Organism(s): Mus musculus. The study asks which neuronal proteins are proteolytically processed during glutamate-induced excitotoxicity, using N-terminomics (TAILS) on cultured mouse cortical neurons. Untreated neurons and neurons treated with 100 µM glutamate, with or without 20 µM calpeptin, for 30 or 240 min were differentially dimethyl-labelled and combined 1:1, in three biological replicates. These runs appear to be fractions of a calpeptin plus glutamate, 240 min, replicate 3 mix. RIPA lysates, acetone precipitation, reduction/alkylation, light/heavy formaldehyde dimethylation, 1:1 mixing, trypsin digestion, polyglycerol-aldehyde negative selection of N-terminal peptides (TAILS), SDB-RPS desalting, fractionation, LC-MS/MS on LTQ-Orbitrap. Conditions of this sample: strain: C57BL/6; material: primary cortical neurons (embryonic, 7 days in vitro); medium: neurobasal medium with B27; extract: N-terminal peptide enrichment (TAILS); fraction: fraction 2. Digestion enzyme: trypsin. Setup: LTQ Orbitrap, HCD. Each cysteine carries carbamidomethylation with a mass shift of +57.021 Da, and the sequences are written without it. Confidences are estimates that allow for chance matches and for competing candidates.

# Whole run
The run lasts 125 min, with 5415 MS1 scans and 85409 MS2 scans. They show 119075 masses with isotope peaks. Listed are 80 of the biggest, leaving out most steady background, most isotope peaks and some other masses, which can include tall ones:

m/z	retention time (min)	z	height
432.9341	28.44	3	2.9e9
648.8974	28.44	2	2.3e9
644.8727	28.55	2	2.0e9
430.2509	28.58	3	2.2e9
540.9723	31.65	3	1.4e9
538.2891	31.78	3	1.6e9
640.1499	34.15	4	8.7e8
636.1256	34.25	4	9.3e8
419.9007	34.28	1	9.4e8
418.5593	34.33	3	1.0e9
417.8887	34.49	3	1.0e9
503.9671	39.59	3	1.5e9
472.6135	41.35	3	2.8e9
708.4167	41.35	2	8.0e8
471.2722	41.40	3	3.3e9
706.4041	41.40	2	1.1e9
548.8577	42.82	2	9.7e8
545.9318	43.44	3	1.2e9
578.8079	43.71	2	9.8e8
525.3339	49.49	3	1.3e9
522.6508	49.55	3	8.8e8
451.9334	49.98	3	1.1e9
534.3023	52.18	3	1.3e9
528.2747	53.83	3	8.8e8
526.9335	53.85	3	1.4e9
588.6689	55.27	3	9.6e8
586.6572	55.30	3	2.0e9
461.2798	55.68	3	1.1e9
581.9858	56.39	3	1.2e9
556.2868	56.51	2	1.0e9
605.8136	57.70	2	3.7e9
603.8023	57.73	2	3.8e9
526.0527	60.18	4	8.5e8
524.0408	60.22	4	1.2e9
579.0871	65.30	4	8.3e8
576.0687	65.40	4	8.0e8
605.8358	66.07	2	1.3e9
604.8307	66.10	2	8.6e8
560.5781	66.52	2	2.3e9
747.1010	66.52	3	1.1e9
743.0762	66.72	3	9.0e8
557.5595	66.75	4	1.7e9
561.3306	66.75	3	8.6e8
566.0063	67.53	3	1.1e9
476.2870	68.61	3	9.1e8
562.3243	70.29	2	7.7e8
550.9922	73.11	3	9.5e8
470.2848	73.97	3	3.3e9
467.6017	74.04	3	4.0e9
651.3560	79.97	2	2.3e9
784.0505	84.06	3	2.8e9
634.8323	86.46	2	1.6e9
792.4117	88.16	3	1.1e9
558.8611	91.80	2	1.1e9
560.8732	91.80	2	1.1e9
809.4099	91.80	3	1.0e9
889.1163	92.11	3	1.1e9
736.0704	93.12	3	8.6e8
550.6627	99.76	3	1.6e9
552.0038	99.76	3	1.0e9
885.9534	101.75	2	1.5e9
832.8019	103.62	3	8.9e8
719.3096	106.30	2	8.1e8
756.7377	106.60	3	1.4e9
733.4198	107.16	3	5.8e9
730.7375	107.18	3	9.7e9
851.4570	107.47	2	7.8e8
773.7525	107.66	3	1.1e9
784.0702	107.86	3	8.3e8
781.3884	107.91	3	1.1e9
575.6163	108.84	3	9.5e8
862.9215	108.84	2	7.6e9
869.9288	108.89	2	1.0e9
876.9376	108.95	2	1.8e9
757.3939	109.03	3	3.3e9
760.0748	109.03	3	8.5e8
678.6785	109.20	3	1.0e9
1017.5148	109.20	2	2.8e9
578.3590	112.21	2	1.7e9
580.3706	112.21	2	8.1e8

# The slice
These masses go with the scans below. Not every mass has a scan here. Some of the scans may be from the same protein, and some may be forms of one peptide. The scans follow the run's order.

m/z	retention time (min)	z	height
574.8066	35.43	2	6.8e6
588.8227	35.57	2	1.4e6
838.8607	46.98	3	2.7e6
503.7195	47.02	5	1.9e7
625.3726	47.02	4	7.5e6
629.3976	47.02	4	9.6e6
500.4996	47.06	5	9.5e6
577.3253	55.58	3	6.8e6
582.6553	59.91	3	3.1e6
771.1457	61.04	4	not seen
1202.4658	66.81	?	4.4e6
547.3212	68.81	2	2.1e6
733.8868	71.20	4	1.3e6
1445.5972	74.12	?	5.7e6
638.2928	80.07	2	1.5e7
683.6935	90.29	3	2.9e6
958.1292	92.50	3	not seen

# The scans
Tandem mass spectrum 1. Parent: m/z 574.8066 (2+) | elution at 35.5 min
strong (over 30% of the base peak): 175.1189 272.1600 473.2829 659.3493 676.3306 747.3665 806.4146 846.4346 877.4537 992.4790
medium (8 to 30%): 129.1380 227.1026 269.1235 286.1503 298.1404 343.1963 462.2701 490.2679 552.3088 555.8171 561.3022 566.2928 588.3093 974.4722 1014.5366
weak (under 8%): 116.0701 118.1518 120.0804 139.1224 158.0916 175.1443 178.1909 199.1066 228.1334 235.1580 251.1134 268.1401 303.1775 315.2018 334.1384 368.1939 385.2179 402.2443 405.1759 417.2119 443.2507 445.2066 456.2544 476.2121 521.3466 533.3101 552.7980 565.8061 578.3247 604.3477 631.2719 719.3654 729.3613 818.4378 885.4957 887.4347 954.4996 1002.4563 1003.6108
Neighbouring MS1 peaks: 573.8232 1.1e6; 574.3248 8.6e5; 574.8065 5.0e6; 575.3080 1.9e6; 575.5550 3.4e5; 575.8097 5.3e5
Labelled peaks: 175.1189 y1, 303.1775 y2, 402.2443 y3, 473.2829 y4, 588.3093 y5, 659.3493 y6, 806.4146 y7, 877.4537 y8, 992.4790 y9, 272.1600 b2, 343.1963 b3, 490.2679 b4, 561.3022 b5, 676.3306 b6, 747.3665 b7, 846.4346 b8, 158.0916 y1-NH3, 286.1503 y2-NH3, 385.2179 y3-NH3, 456.2544 y4-NH3, 974.4722 y9-H2O, 729.3613 b7-H2O, 129.1380 a1, 315.2018 a3, 462.2701 a4, 533.3101 a5, 818.4378 a8, 565.8061 precursor-H2O++, 566.2928 precursor-NH3++, 228.1334 int(VQ), 334.1384 int(DAF), 405.1759 int(DAFA), 120.0804 F immonium
Suggested sequence: (me2)-KDAFADAVQR
ID confidence: tentative
Lower-ranked matches: K(me2)DAFADAVQR - doubtful
These differ only in where the modification sits.
From: Far upstream element-binding protein 2 (Khsrp, Q3U0V1)

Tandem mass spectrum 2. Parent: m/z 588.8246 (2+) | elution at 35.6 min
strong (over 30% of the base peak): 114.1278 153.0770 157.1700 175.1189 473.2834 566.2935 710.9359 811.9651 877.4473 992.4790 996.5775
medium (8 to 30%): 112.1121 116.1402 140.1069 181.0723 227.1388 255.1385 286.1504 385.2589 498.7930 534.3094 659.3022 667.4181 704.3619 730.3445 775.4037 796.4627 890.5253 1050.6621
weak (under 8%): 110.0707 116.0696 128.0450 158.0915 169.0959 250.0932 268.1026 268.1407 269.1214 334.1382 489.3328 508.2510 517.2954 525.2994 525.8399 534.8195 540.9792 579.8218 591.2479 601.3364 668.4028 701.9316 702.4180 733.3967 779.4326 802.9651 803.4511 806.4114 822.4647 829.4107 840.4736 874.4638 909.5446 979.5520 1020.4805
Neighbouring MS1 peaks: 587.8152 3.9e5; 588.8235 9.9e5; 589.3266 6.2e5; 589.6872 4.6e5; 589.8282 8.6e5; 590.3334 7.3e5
Labelled peaks: 175.1189 y1, 473.2834 y4, 806.4114 y7, 877.4473 y8, 992.4790 y9, 704.3619 b6, 775.4037 b7, 874.4638 b8, 158.0915 y1-NH3, 286.1504 y2-NH3, 157.1700 a1, 579.8218 precursor-H2O++, 334.1382 int(DAF)
Suggested sequence: (me2)-K(me2)DAFADAVQR
ID confidence: fairly confident
From: Far upstream element-binding protein 2 (Khsrp, Q3U0V1)

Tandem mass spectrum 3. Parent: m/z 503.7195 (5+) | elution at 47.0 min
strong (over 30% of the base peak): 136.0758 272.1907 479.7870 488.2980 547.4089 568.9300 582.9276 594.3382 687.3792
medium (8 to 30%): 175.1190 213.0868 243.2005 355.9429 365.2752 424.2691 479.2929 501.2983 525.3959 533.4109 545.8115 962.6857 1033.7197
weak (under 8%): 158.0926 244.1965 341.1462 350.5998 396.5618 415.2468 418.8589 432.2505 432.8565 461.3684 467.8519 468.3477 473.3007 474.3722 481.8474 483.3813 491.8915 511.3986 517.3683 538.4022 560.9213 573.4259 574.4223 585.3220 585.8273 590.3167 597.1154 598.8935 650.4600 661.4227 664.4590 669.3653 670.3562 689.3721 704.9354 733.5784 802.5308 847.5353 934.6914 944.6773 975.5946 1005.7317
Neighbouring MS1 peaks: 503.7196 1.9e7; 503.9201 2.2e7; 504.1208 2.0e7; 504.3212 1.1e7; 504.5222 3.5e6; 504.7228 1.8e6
Labelled peaks: 175.1190 y1, 687.3792 y7, 847.5353 y8, 424.2691 y8++, 975.5946 y9, 488.2980 y9++, 545.8115 y10++, 594.3382 y11++, 396.5618 y11+++, 432.8565 b7++, 483.3813 b8++, 547.4089 b9++, 365.2752 b9+++, 582.9276 b10++, 664.4590 b11++, 158.0926 y1-NH3, 669.3653 y7-H2O, 670.3562 y7-NH3, 479.2929 y9-H2O++, 479.7870 y9-NH3++, 585.8273 y11-NH3++, 474.3722 b8-H2O++, 538.4022 b9-H2O++, 213.0868 int(PD), 341.1462 int(PDQ), 501.2983 int(PDQK(me2+4)), 136.0758 Y immonium
Suggested sequence: (me2+4)-VK(me2+4)IVTVK(me2+4)TQAYPDQK(me2+4)PGTSGLR
ID confidence: fairly confident
From: Phosphoglucomutase-1 (Pgm1, Q9D0F9)

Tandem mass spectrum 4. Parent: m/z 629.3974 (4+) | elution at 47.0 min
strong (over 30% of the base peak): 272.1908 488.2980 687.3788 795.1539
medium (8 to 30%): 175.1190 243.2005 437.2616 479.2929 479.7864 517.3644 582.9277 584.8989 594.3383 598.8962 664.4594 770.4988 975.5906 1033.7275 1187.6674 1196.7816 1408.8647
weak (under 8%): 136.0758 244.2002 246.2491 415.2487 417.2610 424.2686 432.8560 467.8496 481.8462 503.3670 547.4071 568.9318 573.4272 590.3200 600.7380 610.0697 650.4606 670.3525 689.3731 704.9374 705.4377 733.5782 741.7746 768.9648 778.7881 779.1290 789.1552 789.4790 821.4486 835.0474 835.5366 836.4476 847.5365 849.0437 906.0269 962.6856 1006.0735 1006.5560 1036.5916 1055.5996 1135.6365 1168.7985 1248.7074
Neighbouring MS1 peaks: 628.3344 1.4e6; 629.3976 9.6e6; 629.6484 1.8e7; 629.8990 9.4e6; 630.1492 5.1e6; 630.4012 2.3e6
Same neutral mass as scan 3, in a different charge state and at about the same time. The peaks in common include that scan's b11++, y1, y7, y8, y8++, y9, y9++ and y11++.
Labelled peaks: 175.1190 y1, 590.3200 y6, 687.3788 y7, 847.5365 y8, 424.2686 y8++, 975.5906 y9, 488.2980 y9++, 1187.6674 y11, 594.3383 y11++, 1006.0735 y18++, 1055.5996 y19++, 741.7746 y20+++, 795.1539 y21+++, 432.8560 b7++, 547.4071 b9++, 582.9277 b10++, 664.4594 b11++, 770.4988 b13++, 610.0697 b15+++, 670.3525 y7-NH3, 479.2929 y9-H2O++, 479.7864 y9-NH3++, 136.0758 Y immonium
Suggested sequence: (me2+4)-VK(me2+4)IVTVK(me2+4)TQAYPDQK(me2+4)PGTSGLR
ID confidence: fairly confident
From: Phosphoglucomutase-1 (Pgm1, Q9D0F9)

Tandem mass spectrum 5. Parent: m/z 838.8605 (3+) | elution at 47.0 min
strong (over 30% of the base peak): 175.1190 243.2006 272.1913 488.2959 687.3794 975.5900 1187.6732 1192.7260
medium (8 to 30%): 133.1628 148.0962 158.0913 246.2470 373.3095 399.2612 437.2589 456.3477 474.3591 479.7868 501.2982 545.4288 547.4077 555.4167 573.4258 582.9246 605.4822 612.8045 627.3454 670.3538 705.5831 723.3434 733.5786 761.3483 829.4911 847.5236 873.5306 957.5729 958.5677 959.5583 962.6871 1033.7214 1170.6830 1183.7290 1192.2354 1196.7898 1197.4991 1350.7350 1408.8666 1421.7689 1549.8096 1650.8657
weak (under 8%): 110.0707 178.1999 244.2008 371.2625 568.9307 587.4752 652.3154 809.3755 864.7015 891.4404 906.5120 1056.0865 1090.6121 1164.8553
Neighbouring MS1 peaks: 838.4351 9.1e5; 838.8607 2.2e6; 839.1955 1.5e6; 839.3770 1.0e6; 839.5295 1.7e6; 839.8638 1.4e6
The same neutral mass as scan 4, in a different charge state and at about the same time. Recurring here: that scan's b9++, b10++, y1, y7, y8, y9, y9++ and y11.
Labelled peaks: 175.1190 y1, 687.3794 y7, 847.5236 y8, 975.5900 y9, 488.2959 y9++, 1090.6121 y10, 1187.6732 y11, 1350.7350 y12, 1421.7689 y13, 1549.8096 y14, 1650.8657 y15, 1192.2354 y21++, 605.4822 b5, 864.7015 b7, 547.4077 b9++, 1164.8553 b10, 582.9246 b10++, 158.0913 y1-NH3, 670.3538 y7-NH3, 957.5729 y9-H2O, 958.5677 y9-NH3, 479.7868 y9-NH3++, 1183.7290 y21-NH3++, 587.4752 b5-H2O, 373.3095 int(K(me2+4)IV), 474.3591 int(K(me2+4)IVT), 501.2982 int(PDQK(me2+4))
Suggested sequence: (me2+4)-VK(me2+4)IVTVK(me2+4)TQAYPDQK(me2+4)PGTSGLR
ID confidence: fairly confident
From: Phosphoglucomutase-1 (Pgm1, Q9D0F9)

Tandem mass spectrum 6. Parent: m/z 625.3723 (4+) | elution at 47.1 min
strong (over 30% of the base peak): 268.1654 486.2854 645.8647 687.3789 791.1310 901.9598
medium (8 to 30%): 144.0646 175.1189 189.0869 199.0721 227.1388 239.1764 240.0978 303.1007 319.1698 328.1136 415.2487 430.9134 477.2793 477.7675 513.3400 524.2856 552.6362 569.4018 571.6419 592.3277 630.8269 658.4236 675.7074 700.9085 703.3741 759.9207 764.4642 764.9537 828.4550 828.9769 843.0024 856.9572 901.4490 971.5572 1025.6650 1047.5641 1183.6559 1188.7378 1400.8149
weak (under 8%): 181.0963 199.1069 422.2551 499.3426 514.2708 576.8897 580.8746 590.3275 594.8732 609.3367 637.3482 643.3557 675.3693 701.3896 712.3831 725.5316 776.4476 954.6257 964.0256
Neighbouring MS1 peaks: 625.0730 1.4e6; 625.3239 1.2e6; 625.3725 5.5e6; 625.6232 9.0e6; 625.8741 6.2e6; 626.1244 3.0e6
Labelled peaks: 175.1189 y1, 590.3275 y6, 687.3789 y7, 422.2551 y8++, 971.5572 y9, 486.2854 y9++, 1183.6559 y11, 592.3277 y11++, 701.3896 y19+++, 791.1310 y21+++, 576.8897 b10++, 658.4236 b11++, 764.4642 b13++, 477.2793 y9-H2O++, 477.7675 y9-NH3++
Suggested sequence: (me2)-VK(me2)IVTVK(me2)TQAYPDQK(me2)PGTSGLR
ID confidence: tentative
From: Phosphoglucomutase-1 (Pgm1, Q9D0F9), if the peptide is right

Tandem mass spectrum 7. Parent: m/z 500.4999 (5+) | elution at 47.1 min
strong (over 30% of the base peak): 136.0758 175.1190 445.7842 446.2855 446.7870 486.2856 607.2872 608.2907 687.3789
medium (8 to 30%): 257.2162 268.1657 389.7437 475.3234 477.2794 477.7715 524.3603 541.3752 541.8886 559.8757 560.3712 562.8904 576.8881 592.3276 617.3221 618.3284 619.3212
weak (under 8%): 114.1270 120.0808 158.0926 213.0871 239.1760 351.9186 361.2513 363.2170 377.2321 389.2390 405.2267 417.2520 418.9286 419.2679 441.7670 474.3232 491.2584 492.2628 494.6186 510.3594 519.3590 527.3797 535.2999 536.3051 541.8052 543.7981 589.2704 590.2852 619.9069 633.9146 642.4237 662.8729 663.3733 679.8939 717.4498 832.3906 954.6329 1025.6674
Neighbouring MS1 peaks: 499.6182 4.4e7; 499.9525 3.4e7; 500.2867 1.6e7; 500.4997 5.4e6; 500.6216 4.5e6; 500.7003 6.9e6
Labelled peaks: 175.1190 y1, 687.3789 y7, 486.2856 y9++, 543.7981 y10++, 592.3276 y11++, 541.3752 b9++, 361.2513 b9+++, 576.8881 b10++, 158.0926 y1-NH3, 477.2794 y9-H2O++, 477.7715 y9-NH3++, 136.0758 Y immonium
Suggested sequence: (me2)-VK(me2)IVTVK(me2)TQAYPDQK(me2)PGTSGLR
ID confidence: tentative
From: Phosphoglucomutase-1 (Pgm1, Q9D0F9), if the peptide is right

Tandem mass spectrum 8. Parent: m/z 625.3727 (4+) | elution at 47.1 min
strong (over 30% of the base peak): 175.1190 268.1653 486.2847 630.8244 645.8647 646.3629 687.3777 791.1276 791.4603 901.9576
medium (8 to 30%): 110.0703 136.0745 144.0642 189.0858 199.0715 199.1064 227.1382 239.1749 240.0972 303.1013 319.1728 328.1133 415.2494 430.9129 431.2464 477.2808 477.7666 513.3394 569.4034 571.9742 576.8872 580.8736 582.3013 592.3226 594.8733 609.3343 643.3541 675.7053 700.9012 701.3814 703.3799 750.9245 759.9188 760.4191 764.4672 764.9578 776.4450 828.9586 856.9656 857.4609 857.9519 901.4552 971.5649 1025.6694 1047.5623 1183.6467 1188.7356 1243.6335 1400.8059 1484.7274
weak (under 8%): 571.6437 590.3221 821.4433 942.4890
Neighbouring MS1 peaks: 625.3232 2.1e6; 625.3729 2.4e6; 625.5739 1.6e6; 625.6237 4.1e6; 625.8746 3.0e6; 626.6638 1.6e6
Labelled peaks: 175.1190 y1, 590.3221 y6, 687.3777 y7, 971.5649 y9, 486.2847 y9++, 1183.6467 y11, 592.3226 y11++, 701.3814 y19+++, 791.1276 y21+++, 576.8872 b10++, 764.4672 b13++, 477.2808 y9-H2O++, 477.7666 y9-NH3++, 136.0745 Y immonium, 791.4603 y21+++ M+1
Suggested sequence: (me2)-VK(me2)IVTVK(me2)TQAYPDQK(me2)PGTSGLR
ID confidence: tentative
From: Phosphoglucomutase-1 (Pgm1, Q9D0F9), if the peptide is right

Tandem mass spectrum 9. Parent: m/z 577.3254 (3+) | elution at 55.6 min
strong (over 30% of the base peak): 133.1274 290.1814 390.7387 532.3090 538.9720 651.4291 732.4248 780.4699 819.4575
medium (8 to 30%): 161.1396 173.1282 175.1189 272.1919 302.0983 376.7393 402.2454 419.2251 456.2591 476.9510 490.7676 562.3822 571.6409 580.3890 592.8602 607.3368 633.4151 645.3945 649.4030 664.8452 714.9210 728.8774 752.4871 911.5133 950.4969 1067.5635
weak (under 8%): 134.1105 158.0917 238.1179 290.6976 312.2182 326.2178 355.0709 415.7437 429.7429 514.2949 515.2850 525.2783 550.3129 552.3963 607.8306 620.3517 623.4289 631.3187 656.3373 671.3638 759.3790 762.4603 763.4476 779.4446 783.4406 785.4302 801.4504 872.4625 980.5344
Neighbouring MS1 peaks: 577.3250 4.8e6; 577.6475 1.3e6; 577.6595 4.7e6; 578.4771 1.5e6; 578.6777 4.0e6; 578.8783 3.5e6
Labelled peaks: 175.1189 y1, 402.2454 y4, 631.3187 y6, 759.3790 y7, 872.4625 y8, 592.8602 y10++, 649.4030 y11++, 714.9210 y12++, 476.9510 y12+++, 779.4446 y13++, 538.9720 y14+++, 158.0917 y1-NH3
Suggested sequence: (me2)-SGEMIK(me2)K(me2)IQNDAGVR
ID confidence: tentative
From: Far upstream element-binding protein 2 (Khsrp, Q3U0V1), if the peptide is right

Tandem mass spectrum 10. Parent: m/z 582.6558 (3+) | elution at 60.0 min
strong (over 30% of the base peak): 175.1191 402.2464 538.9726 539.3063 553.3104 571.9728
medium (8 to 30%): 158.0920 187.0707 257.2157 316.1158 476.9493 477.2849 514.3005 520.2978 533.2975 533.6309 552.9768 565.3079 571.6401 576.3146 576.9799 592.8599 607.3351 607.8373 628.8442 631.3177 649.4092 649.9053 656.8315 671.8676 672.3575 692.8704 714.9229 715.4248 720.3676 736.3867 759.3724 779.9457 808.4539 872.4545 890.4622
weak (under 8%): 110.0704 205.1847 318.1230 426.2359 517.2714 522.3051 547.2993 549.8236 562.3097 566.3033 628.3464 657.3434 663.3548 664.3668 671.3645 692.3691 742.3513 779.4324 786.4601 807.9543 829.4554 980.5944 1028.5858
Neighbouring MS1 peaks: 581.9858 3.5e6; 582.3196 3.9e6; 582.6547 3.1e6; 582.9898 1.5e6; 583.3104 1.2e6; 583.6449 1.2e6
Labelled peaks: 175.1191 y1, 402.2464 y4, 517.2714 y5, 631.3177 y6, 759.3724 y7, 872.4545 y8, 1028.5858 y9, 592.8599 y10++, 649.4092 y11++, 158.0920 y1-NH3, 742.3513 y7-NH3, 549.8236 b9-NH3++, 576.9799 precursor-NH3+++
Suggested sequence: (me2)-SGEM(ox)IK(me2)K(me2)IQNDAGVR
ID confidence: fairly confident
From: Far upstream element-binding protein 2 (Khsrp, Q3U0V1)

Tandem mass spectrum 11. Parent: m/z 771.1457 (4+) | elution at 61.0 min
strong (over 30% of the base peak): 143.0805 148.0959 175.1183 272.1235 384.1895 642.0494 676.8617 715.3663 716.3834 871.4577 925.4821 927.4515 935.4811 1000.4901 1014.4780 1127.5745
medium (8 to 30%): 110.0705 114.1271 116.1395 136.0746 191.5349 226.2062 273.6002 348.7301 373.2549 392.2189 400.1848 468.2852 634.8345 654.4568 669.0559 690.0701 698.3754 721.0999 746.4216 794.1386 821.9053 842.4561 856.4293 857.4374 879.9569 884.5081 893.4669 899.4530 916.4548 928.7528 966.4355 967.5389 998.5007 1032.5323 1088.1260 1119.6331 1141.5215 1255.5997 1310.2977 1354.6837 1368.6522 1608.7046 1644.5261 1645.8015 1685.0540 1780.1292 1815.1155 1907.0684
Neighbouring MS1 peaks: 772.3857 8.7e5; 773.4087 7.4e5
Labelled peaks: 175.1183 y1, 715.3663 y7, 927.4515 y9, 1014.4780 y10, 1127.5745 y11, 1255.5997 y12, 143.0805 b2, 272.1235 b3, 400.1848 b4, 392.2189 b7++, 1354.6837 b12, 384.1895 y3-NH3, 899.4530 y17-NH3++
Suggested sequence: (me2)-GGEQINK(me2)IQQDSGCK(me2)VQISPDSGGLPER
ID confidence: tentative
From: Far upstream element-binding protein 2 (Khsrp, Q3U0V1), if the peptide is right

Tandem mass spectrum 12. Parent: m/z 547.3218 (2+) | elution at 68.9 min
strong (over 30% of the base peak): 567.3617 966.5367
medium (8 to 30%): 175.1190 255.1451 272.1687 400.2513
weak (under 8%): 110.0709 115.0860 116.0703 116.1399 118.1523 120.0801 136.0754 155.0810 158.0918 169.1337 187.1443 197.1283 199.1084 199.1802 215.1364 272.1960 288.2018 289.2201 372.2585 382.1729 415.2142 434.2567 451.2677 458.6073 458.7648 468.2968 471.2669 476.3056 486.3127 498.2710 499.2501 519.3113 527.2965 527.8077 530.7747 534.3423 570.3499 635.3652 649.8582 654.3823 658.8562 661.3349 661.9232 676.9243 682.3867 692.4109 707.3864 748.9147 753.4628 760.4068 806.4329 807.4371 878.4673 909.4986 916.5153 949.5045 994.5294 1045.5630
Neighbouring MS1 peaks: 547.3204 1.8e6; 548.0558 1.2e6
Labelled peaks: 175.1190 y1, 272.1687 y2, 468.2968 y4, 567.3617 y5, 682.3867 y6, 966.5367 y10, 158.0918 y1-NH3, 255.1451 y2-NH3, 451.2677 y4-NH3, 949.5045 y10-NH3, 169.1337 int(VP-CO), 197.1283 int(VP)
Suggested sequence: (me2)-VGGGIDVPVPR
ID confidence: fairly confident
From: Far upstream element-binding protein 2 (Khsrp, Q3U0V1)

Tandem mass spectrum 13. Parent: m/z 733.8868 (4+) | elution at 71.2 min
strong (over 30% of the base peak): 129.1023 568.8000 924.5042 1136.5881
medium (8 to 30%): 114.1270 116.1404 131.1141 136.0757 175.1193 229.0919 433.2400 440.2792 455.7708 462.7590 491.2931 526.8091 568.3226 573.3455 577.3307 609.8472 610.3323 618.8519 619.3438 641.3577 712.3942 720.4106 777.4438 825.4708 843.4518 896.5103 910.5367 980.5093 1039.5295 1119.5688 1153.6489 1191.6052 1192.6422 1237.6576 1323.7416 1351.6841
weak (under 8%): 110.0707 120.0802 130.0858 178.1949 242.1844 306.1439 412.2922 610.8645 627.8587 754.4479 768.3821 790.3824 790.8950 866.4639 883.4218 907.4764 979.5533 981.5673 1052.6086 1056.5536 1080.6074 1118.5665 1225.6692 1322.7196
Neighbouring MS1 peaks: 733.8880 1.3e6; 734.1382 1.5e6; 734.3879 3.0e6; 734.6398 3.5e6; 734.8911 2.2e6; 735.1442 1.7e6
Labelled peaks: 175.1193 y1, 573.3455 y5, 720.4106 y6, 777.4438 y7, 924.5042 y8, 462.7590 y8++, 1039.5295 y9, 1136.5881 y10, 568.8000 y10++, 1351.6841 y12, 790.3824 y14++, 910.5367 b9, 455.7708 b9++, 981.5673 b10, 491.2931 b10++, 1052.6086 b11, 526.8091 b11++, 1153.6489 b12, 577.3307 b12++, 627.8587 b13++, 907.4764 y8-NH3, 1118.5665 y10-H2O, 1119.5688 y10-NH3, 568.3226 b12-H2O++, 1237.6576 b13-NH3, 618.8519 b13-H2O++, 619.3438 b13-NH3++, 129.1023 a1, 242.1844 a2, 229.0919 int(NN), 412.2922 int(IAAK(me2)), 120.0802 F immonium
Suggested sequence: (me2)-QIAAK(me2)IGGDAATTVNNNTPDFGFGGQK(me2)R
ID confidence: fairly confident
From: Far upstream element-binding protein 2 (Khsrp, Q3U0V1)

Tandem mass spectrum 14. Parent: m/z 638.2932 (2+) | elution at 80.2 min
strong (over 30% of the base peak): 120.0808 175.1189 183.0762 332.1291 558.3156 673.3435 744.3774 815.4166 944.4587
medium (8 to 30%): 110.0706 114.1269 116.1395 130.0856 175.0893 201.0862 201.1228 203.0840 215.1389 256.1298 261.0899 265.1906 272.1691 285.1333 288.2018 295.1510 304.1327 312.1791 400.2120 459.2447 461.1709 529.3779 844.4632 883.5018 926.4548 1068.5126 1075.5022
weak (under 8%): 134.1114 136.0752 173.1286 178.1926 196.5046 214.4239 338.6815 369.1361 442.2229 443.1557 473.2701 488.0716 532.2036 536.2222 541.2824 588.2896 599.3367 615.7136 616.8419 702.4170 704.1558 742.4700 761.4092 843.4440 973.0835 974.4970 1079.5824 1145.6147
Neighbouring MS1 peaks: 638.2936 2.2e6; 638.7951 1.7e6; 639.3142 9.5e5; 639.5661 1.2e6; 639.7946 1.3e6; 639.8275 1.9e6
Labelled peaks: 175.1189 y1, 312.1791 y2, 459.2447 y3, 558.3156 y4, 673.3435 y5, 744.3774 y6, 815.4166 y7, 944.4587 y8, 1075.5022 y9, 201.0862 b2, 332.1291 b3, 461.1709 b4, 532.2036 b5, 295.1510 y2-NH3, 442.2229 y3-NH3, 541.2824 y4-NH3, 926.4548 y8-H2O, 183.0762 b2-H2O, 443.1557 b4-H2O, 304.1327 a3, 175.0893 int(AM-CO), 203.0840 int(AM), 261.0899 int(ME), 285.1333 int(FH), 110.0706 H immonium, 120.0808 F immonium
Suggested sequence: (ac)-SAMEAADVFHR
ID confidence: confident
From: Serine/threonine-protein phosphatase CPPED1 (Cpped1, Q8BFS6)

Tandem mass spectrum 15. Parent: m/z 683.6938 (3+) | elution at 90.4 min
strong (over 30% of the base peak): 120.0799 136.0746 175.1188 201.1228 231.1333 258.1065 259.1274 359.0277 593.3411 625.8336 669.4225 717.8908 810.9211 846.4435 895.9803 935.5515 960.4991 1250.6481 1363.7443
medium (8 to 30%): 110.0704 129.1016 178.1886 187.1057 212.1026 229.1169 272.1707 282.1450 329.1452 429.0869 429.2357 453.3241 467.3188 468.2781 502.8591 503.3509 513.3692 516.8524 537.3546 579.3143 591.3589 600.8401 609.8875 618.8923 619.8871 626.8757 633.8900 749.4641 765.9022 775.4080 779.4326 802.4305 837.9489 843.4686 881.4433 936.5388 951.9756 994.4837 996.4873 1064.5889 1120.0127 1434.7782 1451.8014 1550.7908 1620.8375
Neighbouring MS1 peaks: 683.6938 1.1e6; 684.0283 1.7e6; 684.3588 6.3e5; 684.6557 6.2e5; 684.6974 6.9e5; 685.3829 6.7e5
Labelled peaks: no ion series assigned
Suggested sequence: no reliable match

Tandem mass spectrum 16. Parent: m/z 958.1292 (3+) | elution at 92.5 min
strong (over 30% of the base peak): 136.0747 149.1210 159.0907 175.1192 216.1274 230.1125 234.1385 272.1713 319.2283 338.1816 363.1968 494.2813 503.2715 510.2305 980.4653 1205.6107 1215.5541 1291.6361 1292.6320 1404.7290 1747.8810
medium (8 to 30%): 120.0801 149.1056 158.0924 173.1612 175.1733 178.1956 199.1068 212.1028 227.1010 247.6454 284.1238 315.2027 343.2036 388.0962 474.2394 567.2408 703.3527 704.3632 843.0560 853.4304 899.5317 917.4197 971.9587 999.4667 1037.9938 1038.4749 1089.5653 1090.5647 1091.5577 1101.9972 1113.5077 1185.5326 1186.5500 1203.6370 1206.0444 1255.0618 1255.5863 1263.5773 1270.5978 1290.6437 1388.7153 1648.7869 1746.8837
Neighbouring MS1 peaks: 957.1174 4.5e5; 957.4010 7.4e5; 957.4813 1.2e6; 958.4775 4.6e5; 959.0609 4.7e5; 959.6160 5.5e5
Labelled peaks: 175.1192 y1, 338.1816 y2, 494.2813 y3, 247.6454 y3++, 980.4653 y17++, 1101.9972 y20++, 1263.5773 y23++, 234.1385 b3, 158.0924 y1-NH3, 999.4667 y7-NH3, 1113.5077 y8-NH3, 971.9587 y17-NH3++, 1206.0444 y22-H2O++, 1255.0618 y23-NH3++, 216.1274 b3-H2O, 149.1210 a2, 284.1238 int(PEG), 567.2408 int(PPEGAD), 120.0801 F immonium, 136.0747 Y immonium
Suggested sequence: (me2+4)-GSGLPPEGADGSGVSELEANPFYDRYR
ID confidence: tentative
From: ATP synthase mitochondrial F1 complex assembly factor 1 (Atpaf1, Q811I0), if the peptide is right

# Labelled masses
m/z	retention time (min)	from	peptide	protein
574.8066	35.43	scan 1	(me2)-KDAFADAVQR (site uncertain)	Khsrp
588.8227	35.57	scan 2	(me2)-K(me2)DAFADAVQR	Khsrp
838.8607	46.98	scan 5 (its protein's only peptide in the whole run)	(me2+4)-VK(me2+4)IVTVK(me2+4)TQAYPDQK(me2+4)PGTSGLR	Pgm1 (rests on one peptide)
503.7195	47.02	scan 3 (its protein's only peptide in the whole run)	(me2+4)-VK(me2+4)IVTVK(me2+4)TQAYPDQK(me2+4)PGTSGLR	Pgm1 (rests on one peptide)
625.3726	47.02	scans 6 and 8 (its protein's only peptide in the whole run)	(me2)-VK(me2)IVTVK(me2)TQAYPDQK(me2)PGTSGLR (only a guess)	Pgm1, if the peptide is right (rests on one peptide)
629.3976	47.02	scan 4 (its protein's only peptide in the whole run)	(me2+4)-VK(me2+4)IVTVK(me2+4)TQAYPDQK(me2+4)PGTSGLR	Pgm1 (rests on one peptide)
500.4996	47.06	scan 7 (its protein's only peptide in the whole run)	(me2)-VK(me2)IVTVK(me2)TQAYPDQK(me2)PGTSGLR (only a guess)	Pgm1, if the peptide is right (rests on one peptide)
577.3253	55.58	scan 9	(me2)-SGEMIK(me2)K(me2)IQNDAGVR (only a guess)	Khsrp, if the peptide is right
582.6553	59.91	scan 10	(me2)-SGEM(ox)IK(me2)K(me2)IQNDAGVR	Khsrp
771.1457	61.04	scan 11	(me2)-GGEQINK(me2)IQQDSGCK(me2)VQISPDSGGLPER (only a guess)	Khsrp, if the peptide is right
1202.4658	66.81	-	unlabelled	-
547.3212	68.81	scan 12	(me2)-VGGGIDVPVPR	Khsrp
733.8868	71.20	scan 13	(me2)-QIAAK(me2)IGGDAATTVNNNTPDFGFGGQK(me2)R	Khsrp
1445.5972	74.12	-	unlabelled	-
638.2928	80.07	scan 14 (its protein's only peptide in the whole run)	(ac)-SAMEAADVFHR	Cpped1 (rests on one peptide)
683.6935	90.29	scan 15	unlabelled	-
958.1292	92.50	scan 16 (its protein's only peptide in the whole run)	(me2+4)-GSGLPPEGADGSGVSELEANPFYDRYR (only a guess)	Atpaf1, if the peptide is right (rests on one peptide)

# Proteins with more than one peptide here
- Scans 1, 2, 10, 12 and 13: 4 peptides of Far upstream element-binding protein 2 (Khsrp, Q3U0V1). These scans cover residues 72-81, 84-111, 322-332 and 342-356 of its 748 residues. Scans 9 and 11 may belong here too.